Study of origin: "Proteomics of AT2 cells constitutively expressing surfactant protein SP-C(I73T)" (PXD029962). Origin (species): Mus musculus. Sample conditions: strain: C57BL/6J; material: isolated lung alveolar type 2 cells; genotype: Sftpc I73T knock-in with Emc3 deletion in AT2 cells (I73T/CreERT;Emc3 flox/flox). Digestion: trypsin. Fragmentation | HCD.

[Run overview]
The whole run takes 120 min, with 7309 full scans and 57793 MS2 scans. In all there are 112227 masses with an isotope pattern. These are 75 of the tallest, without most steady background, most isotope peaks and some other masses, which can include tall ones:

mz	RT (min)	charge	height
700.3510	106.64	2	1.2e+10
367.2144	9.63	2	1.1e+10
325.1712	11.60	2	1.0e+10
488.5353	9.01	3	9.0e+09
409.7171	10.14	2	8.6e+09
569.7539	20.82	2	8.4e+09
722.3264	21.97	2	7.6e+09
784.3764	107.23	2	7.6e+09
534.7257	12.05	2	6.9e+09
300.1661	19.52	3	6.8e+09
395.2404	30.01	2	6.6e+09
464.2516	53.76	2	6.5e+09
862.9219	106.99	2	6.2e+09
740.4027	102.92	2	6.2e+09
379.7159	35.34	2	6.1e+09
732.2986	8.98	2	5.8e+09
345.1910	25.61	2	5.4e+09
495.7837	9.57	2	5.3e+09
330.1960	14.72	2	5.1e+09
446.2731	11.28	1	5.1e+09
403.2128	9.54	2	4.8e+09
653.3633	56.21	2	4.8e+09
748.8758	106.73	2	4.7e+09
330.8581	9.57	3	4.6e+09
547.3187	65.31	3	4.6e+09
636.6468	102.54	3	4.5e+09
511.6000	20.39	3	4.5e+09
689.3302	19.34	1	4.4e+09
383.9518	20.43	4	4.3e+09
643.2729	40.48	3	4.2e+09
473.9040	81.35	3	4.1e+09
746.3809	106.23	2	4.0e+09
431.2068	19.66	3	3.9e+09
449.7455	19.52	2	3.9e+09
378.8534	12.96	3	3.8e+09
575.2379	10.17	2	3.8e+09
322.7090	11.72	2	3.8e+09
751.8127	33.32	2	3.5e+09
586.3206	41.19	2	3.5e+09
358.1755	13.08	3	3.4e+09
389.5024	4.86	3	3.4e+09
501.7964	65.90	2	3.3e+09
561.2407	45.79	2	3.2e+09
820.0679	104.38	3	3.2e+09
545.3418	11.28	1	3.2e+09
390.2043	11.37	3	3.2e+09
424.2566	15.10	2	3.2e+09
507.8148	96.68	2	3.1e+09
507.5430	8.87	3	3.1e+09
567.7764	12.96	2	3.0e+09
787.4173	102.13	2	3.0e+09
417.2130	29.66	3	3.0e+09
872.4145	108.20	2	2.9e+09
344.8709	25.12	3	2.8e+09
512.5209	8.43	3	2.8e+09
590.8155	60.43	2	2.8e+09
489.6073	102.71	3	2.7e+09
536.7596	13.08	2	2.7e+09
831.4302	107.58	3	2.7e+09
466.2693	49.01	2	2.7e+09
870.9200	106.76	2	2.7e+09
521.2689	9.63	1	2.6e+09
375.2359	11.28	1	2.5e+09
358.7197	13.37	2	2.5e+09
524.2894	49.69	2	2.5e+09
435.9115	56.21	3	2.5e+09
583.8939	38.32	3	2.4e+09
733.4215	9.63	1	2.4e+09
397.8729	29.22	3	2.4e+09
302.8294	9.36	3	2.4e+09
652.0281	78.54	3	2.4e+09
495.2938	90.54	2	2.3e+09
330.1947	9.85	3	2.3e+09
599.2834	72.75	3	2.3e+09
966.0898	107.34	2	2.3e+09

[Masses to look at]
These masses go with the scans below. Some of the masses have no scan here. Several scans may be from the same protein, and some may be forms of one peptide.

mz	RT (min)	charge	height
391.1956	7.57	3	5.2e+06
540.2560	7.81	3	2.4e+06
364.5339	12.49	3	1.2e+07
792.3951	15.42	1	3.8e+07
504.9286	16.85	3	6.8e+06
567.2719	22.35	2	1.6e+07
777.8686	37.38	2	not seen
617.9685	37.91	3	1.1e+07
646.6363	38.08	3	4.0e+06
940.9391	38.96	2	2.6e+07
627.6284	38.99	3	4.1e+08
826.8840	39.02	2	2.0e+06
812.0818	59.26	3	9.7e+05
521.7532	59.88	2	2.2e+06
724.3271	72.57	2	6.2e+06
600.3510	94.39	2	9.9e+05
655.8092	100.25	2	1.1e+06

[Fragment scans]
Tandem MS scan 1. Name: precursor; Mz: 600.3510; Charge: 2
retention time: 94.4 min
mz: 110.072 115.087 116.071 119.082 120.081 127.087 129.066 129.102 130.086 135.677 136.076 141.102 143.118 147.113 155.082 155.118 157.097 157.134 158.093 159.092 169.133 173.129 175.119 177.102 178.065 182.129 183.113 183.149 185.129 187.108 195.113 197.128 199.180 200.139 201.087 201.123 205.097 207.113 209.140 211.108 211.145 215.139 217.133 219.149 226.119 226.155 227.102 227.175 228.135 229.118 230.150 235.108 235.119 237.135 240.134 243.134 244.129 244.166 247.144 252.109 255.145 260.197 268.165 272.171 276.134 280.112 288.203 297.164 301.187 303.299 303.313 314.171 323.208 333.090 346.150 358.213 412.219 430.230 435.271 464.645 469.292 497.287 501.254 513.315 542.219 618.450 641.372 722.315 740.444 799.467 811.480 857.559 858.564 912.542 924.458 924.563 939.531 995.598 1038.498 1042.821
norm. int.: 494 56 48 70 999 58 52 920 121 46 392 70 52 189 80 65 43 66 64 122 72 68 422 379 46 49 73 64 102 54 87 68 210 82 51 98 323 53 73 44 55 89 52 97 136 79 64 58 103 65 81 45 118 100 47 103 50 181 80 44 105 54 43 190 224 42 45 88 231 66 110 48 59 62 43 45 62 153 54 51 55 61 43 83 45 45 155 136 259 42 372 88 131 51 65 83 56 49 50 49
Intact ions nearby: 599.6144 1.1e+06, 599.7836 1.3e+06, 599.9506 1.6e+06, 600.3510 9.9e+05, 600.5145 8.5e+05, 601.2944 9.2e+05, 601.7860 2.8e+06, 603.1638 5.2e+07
Ion assignments:
  175.119 y1
  272.171 y2
  513.315 y4
  641.372 y5
  740.444 y6
  811.480 y7
  924.563 y8
  995.598 y9
  205.097 b2
  276.134 b3
  158.093 y1-NH3
  255.145 y2-NH3
  177.102 a2
  120.081 F immonium
ID: GFALAVQQLPR
ID confidence: 99%
Protein: Cytoplasmic dynein 2 intermediate chain 2 (Dync2i2, Q5U4F6)

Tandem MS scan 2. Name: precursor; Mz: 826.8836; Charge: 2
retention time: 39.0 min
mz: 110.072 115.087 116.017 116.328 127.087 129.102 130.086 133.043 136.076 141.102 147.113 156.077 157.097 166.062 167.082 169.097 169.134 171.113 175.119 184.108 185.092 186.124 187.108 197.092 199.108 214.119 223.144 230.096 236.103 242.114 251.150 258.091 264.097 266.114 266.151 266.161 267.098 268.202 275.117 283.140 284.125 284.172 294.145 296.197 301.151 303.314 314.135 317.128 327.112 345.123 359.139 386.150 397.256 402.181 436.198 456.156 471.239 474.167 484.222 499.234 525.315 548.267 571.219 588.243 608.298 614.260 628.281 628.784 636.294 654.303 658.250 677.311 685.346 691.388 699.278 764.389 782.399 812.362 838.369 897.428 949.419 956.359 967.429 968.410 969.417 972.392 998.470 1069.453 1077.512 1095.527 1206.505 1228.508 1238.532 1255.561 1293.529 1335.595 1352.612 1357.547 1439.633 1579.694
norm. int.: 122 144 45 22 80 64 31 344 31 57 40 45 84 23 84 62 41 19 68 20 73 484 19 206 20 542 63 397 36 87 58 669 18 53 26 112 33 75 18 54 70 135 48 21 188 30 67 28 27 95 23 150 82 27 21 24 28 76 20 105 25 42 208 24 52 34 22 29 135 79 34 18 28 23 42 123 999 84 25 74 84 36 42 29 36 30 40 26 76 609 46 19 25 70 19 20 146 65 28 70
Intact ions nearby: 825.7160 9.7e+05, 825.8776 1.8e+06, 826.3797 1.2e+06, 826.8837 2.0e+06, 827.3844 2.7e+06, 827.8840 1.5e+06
Ion assignments:
  147.113 y1
  284.172 y2
  397.256 y3
  525.315 y4
  685.346 y5
  782.399 y6
  897.428 y7
  998.470 y8
  1095.527 y9
  548.267 y9²⁺
  1255.561 y10
  628.281 y10²⁺
  1352.612 y11
  1439.633 y12
  214.119 b2
  301.151 b3
  968.410 b9
  129.102 y1-H2O
  130.086 y1-NH3
  266.161 y2-H2O
  1077.512 y9-H2O
  1238.532 y10-NH3
  1335.595 y11-NH3
  197.092 b2-NH3
  283.140 b3-H2O
  284.125 b3-NH3
  186.124 a2
  157.097 internal-SP-CO
  167.082 internal-SP-H2O
  169.097 internal-VS-H2O
  171.113 internal-PT-CO
  185.092 internal-SP
  187.108 internal-VS
  199.108 internal-PT
  230.096 internal-PC[+57.0215]-CO
  251.150 internal-LH
  258.091 internal-PC[+57.0215]
  314.135 internal-PTD
  327.112 internal-SPC[+57.0215]-H2O
  345.123 internal-SPC[+57.0215]
  359.139 internal-C[+57.0215]PT
  386.150 internal-PC[+57.0215]Q
  402.181 internal-C[+57.0215]QL
  474.167 internal-C[+57.0215]PTD
  499.234 internal-PC[+57.0215]QL
  571.219 internal-PC[+57.0215]PTD
  636.294 internal-PC[+57.0215]QLH
  699.278 internal-PTDPC[+57.0215]Q
  110.072 H immonium
  133.043 C(cam) immonium
  628.784 y10²⁺ 13C
  969.417 b9 13C
ID: NVSPC[+57.0215]PTDPC[+57.0215]QLHK
ID confidence: 99%
Protein: NPC intracellular cholesterol transporter 2 (Npc2, Q9Z0J0)

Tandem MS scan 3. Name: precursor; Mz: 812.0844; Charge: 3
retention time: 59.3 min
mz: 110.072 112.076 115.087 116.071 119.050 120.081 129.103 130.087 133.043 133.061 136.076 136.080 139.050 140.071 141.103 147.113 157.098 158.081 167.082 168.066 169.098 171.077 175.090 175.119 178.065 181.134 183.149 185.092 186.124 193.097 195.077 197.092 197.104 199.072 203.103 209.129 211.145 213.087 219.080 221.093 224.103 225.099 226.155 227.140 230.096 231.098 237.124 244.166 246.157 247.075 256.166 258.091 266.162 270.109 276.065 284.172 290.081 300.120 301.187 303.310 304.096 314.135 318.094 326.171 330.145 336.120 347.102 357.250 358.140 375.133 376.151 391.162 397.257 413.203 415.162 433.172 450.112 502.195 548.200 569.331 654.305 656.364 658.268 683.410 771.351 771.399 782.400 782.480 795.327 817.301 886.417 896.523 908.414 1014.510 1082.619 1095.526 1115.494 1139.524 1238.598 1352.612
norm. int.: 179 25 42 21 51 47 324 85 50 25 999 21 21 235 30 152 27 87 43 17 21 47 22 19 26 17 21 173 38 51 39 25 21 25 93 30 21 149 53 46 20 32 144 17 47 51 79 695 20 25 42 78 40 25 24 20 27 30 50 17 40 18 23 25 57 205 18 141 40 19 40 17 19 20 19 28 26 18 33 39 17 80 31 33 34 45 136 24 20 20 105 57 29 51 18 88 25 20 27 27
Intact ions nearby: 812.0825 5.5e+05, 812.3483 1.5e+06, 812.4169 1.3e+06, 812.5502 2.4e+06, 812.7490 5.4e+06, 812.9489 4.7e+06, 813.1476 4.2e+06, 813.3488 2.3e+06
Relative to scan 2, this peptide measures about 781.48 Da heavier. Recurring here: that scan's y1, y2, y3, y6, y9 and y11. Shifted by that mass: that scan's b3 to 1082.619 (b10 here).
Ion assignments:
  147.113 y1
  284.172 y2
  397.257 y3
  782.400 y6
  1095.526 y9
  1352.612 y11
  157.098 b2
  256.166 b3
  683.410 b6
  782.480 b7
  896.523 b8
  1082.619 b10
  130.087 y1-NH3
  266.162 y2-H2O
  129.103 a2
  110.072 H immonium
  133.043 C(cam) immonium
ID: VGVIK[+57.0215]EVNVSPC[+57.0215]PTDPC[+57.0215]QLHK
ID confidence: 60%
Lower-ranked matches: VGVIKE[+57.0215]VNVSPC[+57.0215]PTDPC[+57.0215]QLHK (prob. 10%)
The site of the modification is ambiguous.
Protein: NPC intracellular cholesterol transporter 2 (Npc2, Q9Z0J0), if the peptide is right

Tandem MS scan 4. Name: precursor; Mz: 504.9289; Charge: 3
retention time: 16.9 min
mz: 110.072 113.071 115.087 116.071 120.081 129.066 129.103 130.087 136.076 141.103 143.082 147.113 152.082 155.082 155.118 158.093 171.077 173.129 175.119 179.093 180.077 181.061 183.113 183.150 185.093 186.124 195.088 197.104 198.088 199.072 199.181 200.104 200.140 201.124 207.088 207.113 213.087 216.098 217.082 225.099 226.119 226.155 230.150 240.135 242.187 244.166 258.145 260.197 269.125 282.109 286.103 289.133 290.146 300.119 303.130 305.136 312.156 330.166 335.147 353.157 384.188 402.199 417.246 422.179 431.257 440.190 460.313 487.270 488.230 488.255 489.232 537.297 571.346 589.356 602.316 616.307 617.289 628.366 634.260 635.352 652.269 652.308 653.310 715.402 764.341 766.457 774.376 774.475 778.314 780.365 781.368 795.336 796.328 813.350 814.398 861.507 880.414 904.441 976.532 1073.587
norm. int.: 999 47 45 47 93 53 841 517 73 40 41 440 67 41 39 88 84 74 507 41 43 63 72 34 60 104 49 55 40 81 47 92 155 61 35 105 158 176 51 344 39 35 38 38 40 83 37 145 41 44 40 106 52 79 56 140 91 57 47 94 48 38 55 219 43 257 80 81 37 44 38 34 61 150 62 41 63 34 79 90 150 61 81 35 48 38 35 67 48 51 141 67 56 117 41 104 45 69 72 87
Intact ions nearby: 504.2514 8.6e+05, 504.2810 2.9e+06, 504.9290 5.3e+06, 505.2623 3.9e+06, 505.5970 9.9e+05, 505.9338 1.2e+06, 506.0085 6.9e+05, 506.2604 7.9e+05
Ion assignments:
  147.113 y1
  260.197 y2
  460.313 y4
  589.356 y5
  774.475 y7
  861.507 y8
  431.257 y8²⁺
  976.532 y9
  1073.587 y10
  537.297 y10²⁺
  225.099 b2
  353.157 b3
  440.190 b4
  269.125 b5²⁺
  652.269 b6
  796.328 b8
  129.103 y1-H2O
  130.087 y1-NH3
  242.187 y2-H2O
  571.346 y5-H2O
  207.088 b2-H2O
  335.147 b3-H2O
  422.179 b4-H2O
  634.260 b6-H2O
  778.314 b8-H2O
  197.104 a2
  173.129 internal-SL-CO
  183.113 internal-SL-H2O
  185.093 internal-SP
  186.124 internal-GK
  198.088 internal-SQ-H2O
  199.072 internal-ES-H2O
  201.124 internal-SL
  213.087 internal-PD
  216.098 internal-SQ
  217.082 internal-ES
  230.150 internal-KE-CO
  240.135 internal-KE-H2O
  258.145 internal-KE
  282.109 internal-SPD-H2O
  300.119 internal-SPD
  303.130 internal-SQS
  312.156 internal-ESL-H2O
  330.166 internal-ESL
  402.199 internal-SGKE
  110.072 H immonium
ID: HSQSPDSGKESLLK
ID confidence: 99%
Protein: Cingulin (Cgn, P59242)

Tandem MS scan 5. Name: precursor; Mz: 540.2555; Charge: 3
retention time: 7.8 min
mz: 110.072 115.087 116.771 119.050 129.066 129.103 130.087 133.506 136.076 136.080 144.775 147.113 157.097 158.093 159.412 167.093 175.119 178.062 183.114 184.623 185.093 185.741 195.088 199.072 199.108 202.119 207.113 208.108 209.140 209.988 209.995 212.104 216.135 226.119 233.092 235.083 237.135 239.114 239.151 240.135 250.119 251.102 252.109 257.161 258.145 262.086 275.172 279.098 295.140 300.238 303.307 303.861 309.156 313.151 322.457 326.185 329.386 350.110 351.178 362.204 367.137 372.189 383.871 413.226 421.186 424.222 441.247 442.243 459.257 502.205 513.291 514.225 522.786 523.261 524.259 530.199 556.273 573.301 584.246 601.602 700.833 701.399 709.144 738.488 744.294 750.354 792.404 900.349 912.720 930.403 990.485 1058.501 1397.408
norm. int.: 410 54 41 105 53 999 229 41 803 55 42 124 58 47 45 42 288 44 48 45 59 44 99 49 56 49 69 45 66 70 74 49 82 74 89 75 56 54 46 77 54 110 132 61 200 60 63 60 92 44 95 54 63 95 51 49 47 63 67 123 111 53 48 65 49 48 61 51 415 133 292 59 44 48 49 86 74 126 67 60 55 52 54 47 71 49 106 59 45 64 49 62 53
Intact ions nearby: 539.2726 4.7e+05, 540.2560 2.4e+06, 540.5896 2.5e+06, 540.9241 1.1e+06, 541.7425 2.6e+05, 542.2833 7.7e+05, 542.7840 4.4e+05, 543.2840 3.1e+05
Ion assignments:
  147.113 y1
  275.172 y2
  362.204 y3
  459.257 y4
  573.301 y5
  701.399 y6
  990.485 y9
  279.098 b2
  530.199 b4
  744.294 b6
  129.103 y1-H2O
  130.087 y1-NH3
  257.161 y2-H2O
  258.145 y2-NH3
  441.247 y4-H2O
  556.273 y5-NH3
  900.349 b8-H2O
  251.102 a2
  502.205 a4
  295.140 internal-PSQ-H2O
  313.151 internal-PSQ
  351.178 internal-NHV
  367.137 internal-DNH
  110.072 H immonium
  136.076 Y immonium
ID: YDNHVDSSKNPSQK
ID confidence: 99%
Protein: Cingulin (Cgn, P59242)

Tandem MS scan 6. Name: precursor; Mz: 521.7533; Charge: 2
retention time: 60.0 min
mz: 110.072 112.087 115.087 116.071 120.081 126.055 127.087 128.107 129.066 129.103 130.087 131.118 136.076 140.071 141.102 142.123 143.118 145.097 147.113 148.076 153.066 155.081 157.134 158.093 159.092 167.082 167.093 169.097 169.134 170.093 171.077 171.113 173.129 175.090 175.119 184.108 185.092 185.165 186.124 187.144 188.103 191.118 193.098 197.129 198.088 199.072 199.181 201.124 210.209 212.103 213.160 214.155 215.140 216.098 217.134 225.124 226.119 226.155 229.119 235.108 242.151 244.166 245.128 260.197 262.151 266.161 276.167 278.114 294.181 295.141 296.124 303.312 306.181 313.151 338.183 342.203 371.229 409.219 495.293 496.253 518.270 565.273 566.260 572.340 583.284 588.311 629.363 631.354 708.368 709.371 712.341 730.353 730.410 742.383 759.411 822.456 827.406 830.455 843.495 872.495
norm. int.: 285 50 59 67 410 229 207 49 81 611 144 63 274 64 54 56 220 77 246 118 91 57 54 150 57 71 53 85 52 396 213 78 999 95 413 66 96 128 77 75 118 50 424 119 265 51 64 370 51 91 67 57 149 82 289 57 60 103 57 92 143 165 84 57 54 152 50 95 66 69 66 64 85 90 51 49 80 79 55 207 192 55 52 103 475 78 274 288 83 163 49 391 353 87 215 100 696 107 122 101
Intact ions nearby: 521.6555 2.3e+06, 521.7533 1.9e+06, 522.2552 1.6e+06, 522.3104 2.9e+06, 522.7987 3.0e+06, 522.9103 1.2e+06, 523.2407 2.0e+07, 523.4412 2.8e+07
Ion assignments:
  175.119 y1
  262.151 y2
  409.219 y3
  496.253 y4
  583.284 y5
  730.353 y6
  827.406 y7
  216.098 b2
  313.151 b3
  158.093 y1-NH3
  245.128 y2-NH3
  565.273 y5-H2O
  566.260 y5-NH3
  712.341 y6-H2O
  198.088 b2-H2O
  199.072 b2-NH3
  295.141 b3-H2O
  296.124 b3-NH3
  188.103 a2
  112.087 R-NH3 immonium
  120.081 F immonium
ID: QSPFSSFSR
ID confidence: 99%
Protein: Cingulin (Cgn, P59242)
Further peaks fit a co-eluting peptide: SLLTGPSQLK [z=2] - y1 147.113, b2 201.124, y2 260.197, y5 572.340, y6 629.363, y7 730.410, y8 843.495

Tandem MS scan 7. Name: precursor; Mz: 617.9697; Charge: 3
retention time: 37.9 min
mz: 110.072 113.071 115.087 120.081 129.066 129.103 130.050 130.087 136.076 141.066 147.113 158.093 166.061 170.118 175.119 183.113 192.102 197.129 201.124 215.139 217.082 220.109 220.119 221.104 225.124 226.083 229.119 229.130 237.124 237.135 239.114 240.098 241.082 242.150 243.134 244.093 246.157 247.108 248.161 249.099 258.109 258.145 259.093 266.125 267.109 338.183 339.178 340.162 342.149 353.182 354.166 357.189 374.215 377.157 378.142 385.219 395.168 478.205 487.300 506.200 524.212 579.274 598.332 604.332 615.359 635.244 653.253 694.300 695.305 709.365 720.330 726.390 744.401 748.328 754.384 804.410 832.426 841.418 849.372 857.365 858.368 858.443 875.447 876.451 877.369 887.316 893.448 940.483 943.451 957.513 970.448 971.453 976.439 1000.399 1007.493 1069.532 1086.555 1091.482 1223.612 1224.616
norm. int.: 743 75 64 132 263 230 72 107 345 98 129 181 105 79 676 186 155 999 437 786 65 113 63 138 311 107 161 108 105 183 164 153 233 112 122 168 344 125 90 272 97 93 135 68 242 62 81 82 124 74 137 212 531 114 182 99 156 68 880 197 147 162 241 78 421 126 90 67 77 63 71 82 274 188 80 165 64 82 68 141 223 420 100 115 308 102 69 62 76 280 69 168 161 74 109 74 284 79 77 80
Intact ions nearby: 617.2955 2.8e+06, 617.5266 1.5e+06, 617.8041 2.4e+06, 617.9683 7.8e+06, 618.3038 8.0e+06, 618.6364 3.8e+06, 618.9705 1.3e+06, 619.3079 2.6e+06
Ion assignments:
  175.119 y1
  246.157 y2
  374.215 y3
  487.300 y4
  615.359 y5
  744.401 y6
  858.443 y7
  957.513 y8
  1086.555 y9
  1223.612 y10
  243.134 b2
  158.093 y1-NH3
  229.130 y2-NH3
  357.189 y3-NH3
  598.332 y5-NH3
  726.390 y6-H2O
  841.418 y7-NH3
  940.483 y8-NH3
  1069.532 y9-NH3
  225.124 b2-H2O
  354.166 b3-H2O
  748.328 b6-H2O
  877.369 b7-H2O
  976.439 b8-H2O
  215.139 a2
  201.124 internal-EV-CO
  226.083 internal-NE-H2O
  229.119 internal-EV
  239.114 internal-HE-CO
  240.098 internal-EQ-H2O
  241.082 internal-EE-H2O
  242.150 internal-QL
  244.093 internal-NE
  249.099 internal-HE-H2O
  258.109 internal-EQ
  259.093 internal-EE
  266.125 internal-QH
  267.109 internal-HE
  377.157 internal-EQH-H2O
  395.168 internal-EQH
  524.212 internal-EEQH
  110.072 H immonium
  1224.616 y10 13C
ID: ELEEQHEVNEQLQAR
ID confidence: 99%
Protein: Cingulin (Cgn, P59242)

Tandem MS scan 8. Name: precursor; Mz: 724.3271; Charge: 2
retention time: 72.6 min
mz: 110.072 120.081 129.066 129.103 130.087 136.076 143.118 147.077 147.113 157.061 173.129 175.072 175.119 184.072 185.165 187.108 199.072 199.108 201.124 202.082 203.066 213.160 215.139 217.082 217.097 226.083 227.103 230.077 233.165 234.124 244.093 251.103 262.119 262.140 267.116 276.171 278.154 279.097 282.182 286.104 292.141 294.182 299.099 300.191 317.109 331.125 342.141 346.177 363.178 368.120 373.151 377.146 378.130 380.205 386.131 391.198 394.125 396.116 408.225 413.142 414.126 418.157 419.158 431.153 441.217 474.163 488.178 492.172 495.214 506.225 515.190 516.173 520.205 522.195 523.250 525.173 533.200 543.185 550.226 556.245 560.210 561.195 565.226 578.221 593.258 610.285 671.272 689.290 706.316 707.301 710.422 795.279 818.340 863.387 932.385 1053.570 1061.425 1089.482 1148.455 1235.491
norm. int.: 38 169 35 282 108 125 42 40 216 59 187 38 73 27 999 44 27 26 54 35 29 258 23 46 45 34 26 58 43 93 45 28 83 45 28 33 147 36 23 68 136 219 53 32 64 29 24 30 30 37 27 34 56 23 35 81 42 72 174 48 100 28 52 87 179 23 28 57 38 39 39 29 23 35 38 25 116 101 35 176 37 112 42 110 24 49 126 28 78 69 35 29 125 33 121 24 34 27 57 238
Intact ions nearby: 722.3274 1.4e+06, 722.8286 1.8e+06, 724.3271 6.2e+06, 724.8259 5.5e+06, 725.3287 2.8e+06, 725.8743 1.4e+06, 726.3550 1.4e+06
Ion assignments:
  147.113 y1
  278.154 y2
  441.217 y3
  556.245 y4
  671.272 y5
  818.340 y6
  932.385 y7
  1061.425 y8
  1148.455 y9
  1235.491 y10
  213.160 b2
  300.191 b3
  129.103 y1-H2O
  130.087 y1-NH3
  282.182 b3-H2O
  185.165 a2
  147.077 internal-SS-CO
  157.061 internal-SS-H2O
  175.072 internal-SS
  187.108 internal-VS
  199.072 internal-SE-H2O
  217.082 internal-SE
  226.083 internal-EN-H2O
  234.124 internal-NF-CO
  244.093 internal-EN
  251.103 internal-DY-CO
  262.119 internal-NF
  279.097 internal-DY
  331.125 internal-SEN
  377.146 internal-NFD
  378.130 internal-FDD
  394.125 internal-DDY
  418.157 internal-SSEN
  492.172 internal-NFDD
  120.081 F immonium
  136.076 Y immonium
ID: LVSSENFDDYMK
ID confidence: 99%
Protein: Fatty acid-binding protein, adipocyte (Fabp4, P04117)

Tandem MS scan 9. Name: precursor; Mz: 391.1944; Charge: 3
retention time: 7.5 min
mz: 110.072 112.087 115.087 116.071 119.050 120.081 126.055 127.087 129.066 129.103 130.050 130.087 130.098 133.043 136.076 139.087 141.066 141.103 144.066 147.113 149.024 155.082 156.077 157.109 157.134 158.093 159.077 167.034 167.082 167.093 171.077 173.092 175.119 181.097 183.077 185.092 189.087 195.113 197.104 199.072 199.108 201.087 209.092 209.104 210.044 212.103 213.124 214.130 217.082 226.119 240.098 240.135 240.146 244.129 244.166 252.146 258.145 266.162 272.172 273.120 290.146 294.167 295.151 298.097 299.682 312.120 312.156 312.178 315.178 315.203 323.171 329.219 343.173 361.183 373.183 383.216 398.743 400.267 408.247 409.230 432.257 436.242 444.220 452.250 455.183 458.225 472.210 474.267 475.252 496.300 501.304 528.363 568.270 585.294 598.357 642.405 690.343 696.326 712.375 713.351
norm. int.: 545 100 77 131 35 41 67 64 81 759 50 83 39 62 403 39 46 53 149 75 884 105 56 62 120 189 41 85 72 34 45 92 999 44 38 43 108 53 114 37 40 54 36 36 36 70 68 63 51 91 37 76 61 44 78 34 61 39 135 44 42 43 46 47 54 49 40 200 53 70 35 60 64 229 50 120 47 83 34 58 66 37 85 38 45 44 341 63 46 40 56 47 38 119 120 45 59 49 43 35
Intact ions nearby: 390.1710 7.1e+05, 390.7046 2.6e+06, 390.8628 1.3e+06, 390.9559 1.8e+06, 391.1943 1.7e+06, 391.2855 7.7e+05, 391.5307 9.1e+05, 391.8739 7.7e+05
Ion assignments:
  175.119 y1
  312.178 y2
  472.210 y3
  585.294 y4
  713.351 y5
  258.145 b2
  458.225 b4
  157.109 y1-H2O
  158.093 y1-NH3
  294.167 y2-H2O
  295.151 y2-NH3
  455.183 y3-NH3
  696.326 y5-NH3
  240.135 b2-H2O
  312.156 b3-NH3
  568.270 b5-H2O
  110.072 H immonium
  112.087 R-NH3 immonium
  133.043 C(cam) immonium
ID: KEAEQLC[+57.0215]HR as its M+1 isotope
ID confidence: 90%
Protein: DEP domain-containing mTOR-interacting protein (Deptor, Q570Y9)

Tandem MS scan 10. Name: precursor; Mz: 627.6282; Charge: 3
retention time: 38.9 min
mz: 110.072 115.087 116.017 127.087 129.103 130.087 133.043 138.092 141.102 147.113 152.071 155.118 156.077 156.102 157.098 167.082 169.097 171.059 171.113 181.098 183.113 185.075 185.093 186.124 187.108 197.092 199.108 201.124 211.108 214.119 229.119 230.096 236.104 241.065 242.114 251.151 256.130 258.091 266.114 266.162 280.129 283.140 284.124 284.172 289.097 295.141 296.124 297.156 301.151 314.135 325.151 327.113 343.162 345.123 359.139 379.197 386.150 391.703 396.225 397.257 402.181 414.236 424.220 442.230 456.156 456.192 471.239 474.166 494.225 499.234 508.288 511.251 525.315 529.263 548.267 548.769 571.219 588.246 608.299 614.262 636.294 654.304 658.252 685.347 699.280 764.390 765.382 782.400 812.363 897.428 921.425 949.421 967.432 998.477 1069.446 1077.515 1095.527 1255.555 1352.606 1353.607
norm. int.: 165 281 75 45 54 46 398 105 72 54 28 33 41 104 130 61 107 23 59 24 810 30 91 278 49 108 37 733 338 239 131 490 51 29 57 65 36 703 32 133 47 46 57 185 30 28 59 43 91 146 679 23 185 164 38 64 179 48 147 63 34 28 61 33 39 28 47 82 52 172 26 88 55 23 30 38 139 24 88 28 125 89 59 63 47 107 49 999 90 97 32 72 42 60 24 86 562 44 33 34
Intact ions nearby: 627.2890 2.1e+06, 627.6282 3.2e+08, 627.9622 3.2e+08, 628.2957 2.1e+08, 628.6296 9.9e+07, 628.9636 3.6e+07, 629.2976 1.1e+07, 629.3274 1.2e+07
Relative to scan 2, this peptide measures about 228.11 Da heavier. The two peak together, so the shorter may have broken off the longer in the ion source. Recurring here: that scan's y5, y6, y7, y8, y9, y9²⁺, y10 and y11. Shifted by that mass: scan 2's b2 to 442.230 (b4 here), b3 to 529.263 (b5 here).
Ion assignments:
  147.113 y1
  284.172 y2
  397.257 y3
  525.315 y4
  685.347 y5
  782.400 y6
  391.703 y6²⁺
  897.428 y7
  998.477 y8
  1095.527 y9
  548.267 y9²⁺
  1255.555 y10
  1352.606 y11
  229.119 b2
  343.162 b3
  442.230 b4
  529.263 b5
  129.103 y1-H2O
  130.087 y1-NH3
  266.162 y2-H2O
  508.288 y4-NH3
  1077.515 y9-H2O
  211.108 b2-H2O
  325.151 b3-H2O
  424.220 b4-H2O
  511.251 b5-H2O
  608.299 b6-H2O
  201.124 a2
  414.236 a4
  157.098 internal-SP-CO
  167.082 internal-SP-H2O
  169.097 internal-VS-H2O
  171.113 internal-PT-CO
  181.098 internal-PT-H2O
  185.093 internal-SP
  186.124 internal-VN-CO
  187.108 internal-VS
  199.108 internal-PT
  214.119 internal-VN
  230.096 internal-PC[+57.0215]-CO
  251.151 internal-LH
  258.091 internal-PC[+57.0215]
  283.140 internal-NVS-H2O
  289.097 internal-C[+57.0215]Q
  296.124 internal-PTD-H2O
  301.151 internal-NVS
  314.135 internal-PTD
  327.113 internal-SPC[+57.0215]-H2O
  345.123 internal-SPC[+57.0215]
  359.139 internal-C[+57.0215]PT
  386.150 internal-PC[+57.0215]Q
  402.181 internal-C[+57.0215]QL
  456.192 internal-PC[+57.0215]PT
  474.166 internal-C[+57.0215]PTD
  499.234 internal-PC[+57.0215]QL
  571.219 internal-PC[+57.0215]PTD
  636.294 internal-PC[+57.0215]QLH
  699.280 internal-PTDPC[+57.0215]Q
  110.072 H immonium
  133.043 C(cam) immonium
  548.769 y9²⁺ 13C
  1353.607 y11 13C
ID: EVNVSPC[+57.0215]PTDPC[+57.0215]QLHK
ID confidence: 99%
Protein: NPC intracellular cholesterol transporter 2 (Npc2, Q9Z0J0)

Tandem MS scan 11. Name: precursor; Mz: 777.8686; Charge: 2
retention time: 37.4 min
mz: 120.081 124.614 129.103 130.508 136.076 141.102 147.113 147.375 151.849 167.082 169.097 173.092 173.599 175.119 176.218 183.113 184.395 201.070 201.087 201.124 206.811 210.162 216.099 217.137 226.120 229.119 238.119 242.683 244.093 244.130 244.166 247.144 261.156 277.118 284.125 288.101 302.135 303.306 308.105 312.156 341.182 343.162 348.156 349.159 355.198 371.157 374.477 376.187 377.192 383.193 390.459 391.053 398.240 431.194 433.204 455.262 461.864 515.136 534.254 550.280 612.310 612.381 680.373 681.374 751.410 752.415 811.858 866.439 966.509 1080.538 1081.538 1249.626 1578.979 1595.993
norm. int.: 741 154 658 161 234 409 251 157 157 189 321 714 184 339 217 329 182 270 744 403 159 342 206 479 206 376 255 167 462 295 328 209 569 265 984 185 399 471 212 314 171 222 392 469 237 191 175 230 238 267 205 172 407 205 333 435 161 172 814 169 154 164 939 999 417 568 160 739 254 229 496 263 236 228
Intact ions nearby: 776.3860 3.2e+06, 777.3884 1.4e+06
Ion assignments:
  147.113 y1
  244.166 y2
  398.240 y4
  455.262 y5
  680.373 y8
  751.410 y9
  866.439 y10
  1080.538 y12
  129.103 y1-H2O
  201.070 b2-H2O
  288.101 b3-H2O
  681.374 y8 13C
  752.415 y9 13C
  1081.538 y12 13C
ID: MSSPADVDAPGAGPGPK as its M+1 isotope
ID confidence: 99%
Protein: Guanine nucleotide exchange factor VAV2 (Vav2, Q60992)

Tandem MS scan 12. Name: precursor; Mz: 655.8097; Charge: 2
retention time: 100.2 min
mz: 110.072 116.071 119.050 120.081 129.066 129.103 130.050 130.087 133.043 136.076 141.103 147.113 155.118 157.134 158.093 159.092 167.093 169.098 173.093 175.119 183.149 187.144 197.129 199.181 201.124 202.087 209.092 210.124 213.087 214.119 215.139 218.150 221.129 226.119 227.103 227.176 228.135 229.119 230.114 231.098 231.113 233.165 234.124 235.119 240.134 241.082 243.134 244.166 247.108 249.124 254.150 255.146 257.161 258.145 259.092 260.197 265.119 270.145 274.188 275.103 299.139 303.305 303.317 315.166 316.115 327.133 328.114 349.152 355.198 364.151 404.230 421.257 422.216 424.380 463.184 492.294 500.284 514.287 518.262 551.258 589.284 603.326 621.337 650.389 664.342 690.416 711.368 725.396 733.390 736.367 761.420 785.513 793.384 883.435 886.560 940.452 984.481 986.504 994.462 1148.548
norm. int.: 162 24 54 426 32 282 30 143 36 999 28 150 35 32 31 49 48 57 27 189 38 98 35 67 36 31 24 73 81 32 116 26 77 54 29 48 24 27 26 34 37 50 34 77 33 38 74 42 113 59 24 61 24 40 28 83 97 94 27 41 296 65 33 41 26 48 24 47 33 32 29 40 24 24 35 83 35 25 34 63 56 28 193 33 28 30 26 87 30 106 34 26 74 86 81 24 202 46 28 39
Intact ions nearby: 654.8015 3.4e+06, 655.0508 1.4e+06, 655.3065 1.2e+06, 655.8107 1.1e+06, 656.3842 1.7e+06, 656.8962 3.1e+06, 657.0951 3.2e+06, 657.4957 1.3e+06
Ion assignments:
  175.119 y1
  274.188 y2
  421.257 y3
  492.294 y4
  621.337 y5
  736.367 y6
  883.435 y7
  984.481 y8
  327.133 b2
  158.093 y1-NH3
  257.161 y2-NH3
  404.230 y3-NH3
  603.326 y5-H2O
  299.139 a2
  316.115 internal-DEA
  364.151 internal-TFD
  463.184 internal-FDEA
  120.081 F immonium
  136.076 Y immonium
ID: YYTFDEAFVR
ID confidence: 99%
Protein: Acidic fibroblast growth factor intracellular-binding protein (Fibp, Q9JI19)

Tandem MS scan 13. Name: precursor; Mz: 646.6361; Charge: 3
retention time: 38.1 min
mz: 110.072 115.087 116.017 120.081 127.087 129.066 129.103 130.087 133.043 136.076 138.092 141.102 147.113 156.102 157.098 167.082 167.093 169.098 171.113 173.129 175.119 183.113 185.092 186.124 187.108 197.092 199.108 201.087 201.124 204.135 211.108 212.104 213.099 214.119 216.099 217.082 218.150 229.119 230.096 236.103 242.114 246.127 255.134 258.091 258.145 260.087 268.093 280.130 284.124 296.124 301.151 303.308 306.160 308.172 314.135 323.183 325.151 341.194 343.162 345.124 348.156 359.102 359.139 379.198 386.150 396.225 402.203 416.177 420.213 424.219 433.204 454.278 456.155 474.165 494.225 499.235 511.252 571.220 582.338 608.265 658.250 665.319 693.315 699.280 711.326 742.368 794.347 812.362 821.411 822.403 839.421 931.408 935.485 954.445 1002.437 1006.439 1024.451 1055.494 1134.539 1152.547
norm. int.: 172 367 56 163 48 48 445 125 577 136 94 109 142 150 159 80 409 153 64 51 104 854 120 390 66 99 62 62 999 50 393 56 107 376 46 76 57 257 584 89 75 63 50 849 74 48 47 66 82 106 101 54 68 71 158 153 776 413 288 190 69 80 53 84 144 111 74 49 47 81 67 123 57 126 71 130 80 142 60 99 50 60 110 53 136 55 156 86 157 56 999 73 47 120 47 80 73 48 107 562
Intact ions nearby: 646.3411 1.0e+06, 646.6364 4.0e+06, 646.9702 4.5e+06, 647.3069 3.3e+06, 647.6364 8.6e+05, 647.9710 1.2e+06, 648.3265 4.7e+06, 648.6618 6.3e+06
Against scan 10, the neutral mass is about 57.02 Da heavier. The peaks in common include that scan's b2, b3 and y1. Shifted by that mass: scan 10's y2 to 341.194, y3 to 454.278, y4 to 582.338, y5 to 742.368, y6 to 839.421.
Ion assignments:
  147.113 y1
  341.194 y2
  454.278 y3
  582.338 y4
  742.368 y5
  839.421 y6
  420.213 y6²⁺
  954.445 y7
  1055.494 y8
  1152.547 y9
  229.119 b2
  343.162 b3
  129.103 y1-H2O
  130.087 y1-NH3
  323.183 y2-H2O
  1134.539 y9-H2O
  211.108 b2-H2O
  325.151 b3-H2O
  424.219 b4-H2O
  511.252 b5-H2O
  201.124 a2
  296.124 internal-PTD-H2O
  301.151 internal-NVS
  314.135 internal-PTD
  345.124 internal-SPC[+57.0215]
  359.139 internal-C[+57.0215]PT
  386.150 internal-PC[+57.0215]Q
  474.165 internal-C[+57.0215]PTD
  499.235 internal-PC[+57.0215]QL
  571.220 internal-PC[+57.0215]PTD
  693.315 internal-PC[+57.0215]QLH[+57.0215]
  699.280 internal-PTDPC[+57.0215]Q
  110.072 H immonium
  133.043 C(cam) immonium
ID: EVNVSPC[+57.0215]PTDPC[+57.0215]QLH[+57.0215]K
ID confidence: 75%
Protein: NPC intracellular cholesterol transporter 2 (Npc2, Q9Z0J0), if the peptide is right

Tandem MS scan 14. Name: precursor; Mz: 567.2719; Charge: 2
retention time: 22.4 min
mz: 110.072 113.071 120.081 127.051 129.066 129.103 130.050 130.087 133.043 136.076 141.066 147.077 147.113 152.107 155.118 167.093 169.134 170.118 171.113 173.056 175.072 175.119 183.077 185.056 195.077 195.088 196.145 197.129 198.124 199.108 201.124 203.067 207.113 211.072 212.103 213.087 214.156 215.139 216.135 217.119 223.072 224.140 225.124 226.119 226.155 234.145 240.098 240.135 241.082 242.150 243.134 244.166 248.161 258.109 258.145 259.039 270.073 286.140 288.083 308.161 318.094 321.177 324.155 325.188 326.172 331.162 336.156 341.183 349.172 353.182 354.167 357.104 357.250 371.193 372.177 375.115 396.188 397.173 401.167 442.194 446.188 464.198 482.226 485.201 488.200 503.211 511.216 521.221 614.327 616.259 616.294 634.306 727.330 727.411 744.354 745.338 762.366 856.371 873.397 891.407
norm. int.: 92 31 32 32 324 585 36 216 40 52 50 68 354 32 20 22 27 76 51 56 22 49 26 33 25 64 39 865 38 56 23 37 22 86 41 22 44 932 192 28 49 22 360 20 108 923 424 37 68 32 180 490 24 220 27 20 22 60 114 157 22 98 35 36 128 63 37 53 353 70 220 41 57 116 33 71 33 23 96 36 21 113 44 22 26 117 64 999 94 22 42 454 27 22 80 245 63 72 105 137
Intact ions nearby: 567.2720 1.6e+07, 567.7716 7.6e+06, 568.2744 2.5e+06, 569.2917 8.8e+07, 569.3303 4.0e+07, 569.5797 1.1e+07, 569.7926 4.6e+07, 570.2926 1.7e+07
Ion assignments:
  147.113 y1
  234.145 y2
  349.172 y3
  464.198 y4
  521.221 y5
  634.306 y6
  762.366 y7
  891.407 y8
  243.134 b2
  372.177 b3
  129.103 y1-H2O
  130.087 y1-NH3
  216.135 y2-H2O
  217.119 y2-NH3
  331.162 y3-H2O
  446.188 y4-H2O
  503.211 y5-H2O
  616.294 y6-H2O
  744.354 y7-H2O
  745.338 y7-NH3
  873.397 y8-H2O
  225.124 b2-H2O
  354.167 b3-H2O
  482.226 b4-H2O
  215.139 a2
  171.113 internal-IG
  173.056 internal-GD
  175.072 internal-DS-CO
  185.056 internal-DS-H2O
  203.067 internal-DS
  214.156 internal-QI-CO
  240.098 internal-EQ-H2O
  242.150 internal-QI
  258.109 internal-EQ
  286.140 internal-IGD
  288.083 internal-GDD
  318.094 internal-DDS
  353.182 internal-LEQ-H2O
  371.193 internal-LEQ
  375.115 internal-GDDS
  401.167 internal-IGDD
ID: ELEQIGDDSK
ID confidence: 99%
Protein: Cingulin (Cgn, P59242)

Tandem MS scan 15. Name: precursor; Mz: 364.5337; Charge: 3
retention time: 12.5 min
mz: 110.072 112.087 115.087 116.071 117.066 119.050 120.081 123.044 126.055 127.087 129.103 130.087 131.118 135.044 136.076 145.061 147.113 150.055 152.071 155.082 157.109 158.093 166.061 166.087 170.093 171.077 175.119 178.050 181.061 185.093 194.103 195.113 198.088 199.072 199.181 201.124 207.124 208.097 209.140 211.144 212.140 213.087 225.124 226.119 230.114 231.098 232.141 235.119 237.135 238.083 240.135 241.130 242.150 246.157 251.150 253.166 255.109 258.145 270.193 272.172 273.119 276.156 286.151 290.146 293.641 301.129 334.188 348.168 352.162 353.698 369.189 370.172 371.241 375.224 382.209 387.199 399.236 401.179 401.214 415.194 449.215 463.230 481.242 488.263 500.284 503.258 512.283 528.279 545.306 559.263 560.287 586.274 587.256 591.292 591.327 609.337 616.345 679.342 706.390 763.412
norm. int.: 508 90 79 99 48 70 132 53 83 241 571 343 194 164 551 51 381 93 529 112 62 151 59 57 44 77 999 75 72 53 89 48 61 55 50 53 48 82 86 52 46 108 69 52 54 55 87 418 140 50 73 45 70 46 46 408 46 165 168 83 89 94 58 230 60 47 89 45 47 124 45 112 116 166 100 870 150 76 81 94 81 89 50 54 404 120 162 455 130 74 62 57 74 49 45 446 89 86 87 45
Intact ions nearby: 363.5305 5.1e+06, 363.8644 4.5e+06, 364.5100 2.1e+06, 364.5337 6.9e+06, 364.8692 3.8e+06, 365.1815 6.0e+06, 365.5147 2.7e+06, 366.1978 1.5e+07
Ion assignments:
  147.113 y1
  276.156 y2
  375.224 y3
  512.283 y4
  609.337 y5
  706.390 y6
  353.698 y6²⁺
  763.412 y7
  382.209 y7²⁺
  242.150 b2
  129.103 y1-H2O
  130.087 y1-NH3
  258.145 y2-H2O
  591.327 y5-H2O
  481.242 y9-NH3²⁺
  225.124 b2-NH3
  255.109 internal-QSG-H2O
  273.119 internal-QSG
  334.188 internal-PHV
  370.172 internal-QSGP
  463.230 internal-PHVE
  560.287 internal-PPHVE
  110.072 H immonium
ID: IQSGPPHVEK
ID confidence: 99%
Protein: 5-oxoprolinase (Oplah, Q8K010)

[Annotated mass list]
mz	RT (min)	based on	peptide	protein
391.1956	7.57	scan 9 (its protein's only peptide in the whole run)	KEAEQLC[+57.0215]HR as its M+1 isotope	Deptor (rests on one peptide)
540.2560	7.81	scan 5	YDNHVDSSKNPSQK	Cgn
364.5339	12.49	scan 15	IQSGPPHVEK	Oplah
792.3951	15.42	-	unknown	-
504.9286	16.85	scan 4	HSQSPDSGKESLLK	Cgn
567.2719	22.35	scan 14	ELEQIGDDSK	Cgn
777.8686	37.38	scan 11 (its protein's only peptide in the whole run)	MSSPADVDAPGAGPGPK as its M+1 isotope	Vav2 (rests on one peptide)
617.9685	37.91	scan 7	ELEEQHEVNEQLQAR	Cgn
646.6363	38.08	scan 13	EVNVSPC[+57.0215]PTDPC[+57.0215]QLH[+57.0215]K (uncertain)	Npc2, if the peptide is right
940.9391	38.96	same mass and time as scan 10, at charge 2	EVNVSPC[+57.0215]PTDPC[+57.0215]QLHK	Npc2
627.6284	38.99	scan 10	EVNVSPC[+57.0215]PTDPC[+57.0215]QLHK	Npc2
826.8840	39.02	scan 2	NVSPC[+57.0215]PTDPC[+57.0215]QLHK	Npc2
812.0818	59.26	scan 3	VGVIK[+57.0215]EVNVSPC[+57.0215]PTDPC[+57.0215]QLHK (uncertain)	Npc2, if the peptide is right
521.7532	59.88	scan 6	QSPFSSFSR	Cgn
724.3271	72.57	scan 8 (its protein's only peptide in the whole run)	LVSSENFDDYMK	Fabp4 (rests on one peptide)
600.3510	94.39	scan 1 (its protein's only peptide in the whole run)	GFALAVQQLPR	Dync2i2 (rests on one peptide)
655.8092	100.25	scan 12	YYTFDEAFVR	Fibp

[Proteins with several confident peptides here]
- Scans 2 and 10: 2 peptides of NPC intracellular cholesterol transporter 2 (Npc2, Q9Z0J0). These scans cover residues 36-51 of its 149 residues. Scans 3 and 13 may belong here too.
- Scans 4, 5, 6, 7 and 14: 5 peptides of Cingulin (Cgn, P59242). These scans cover residues 235-257, 442-455, 845-854 and 1122-1136 of its 1191 residues.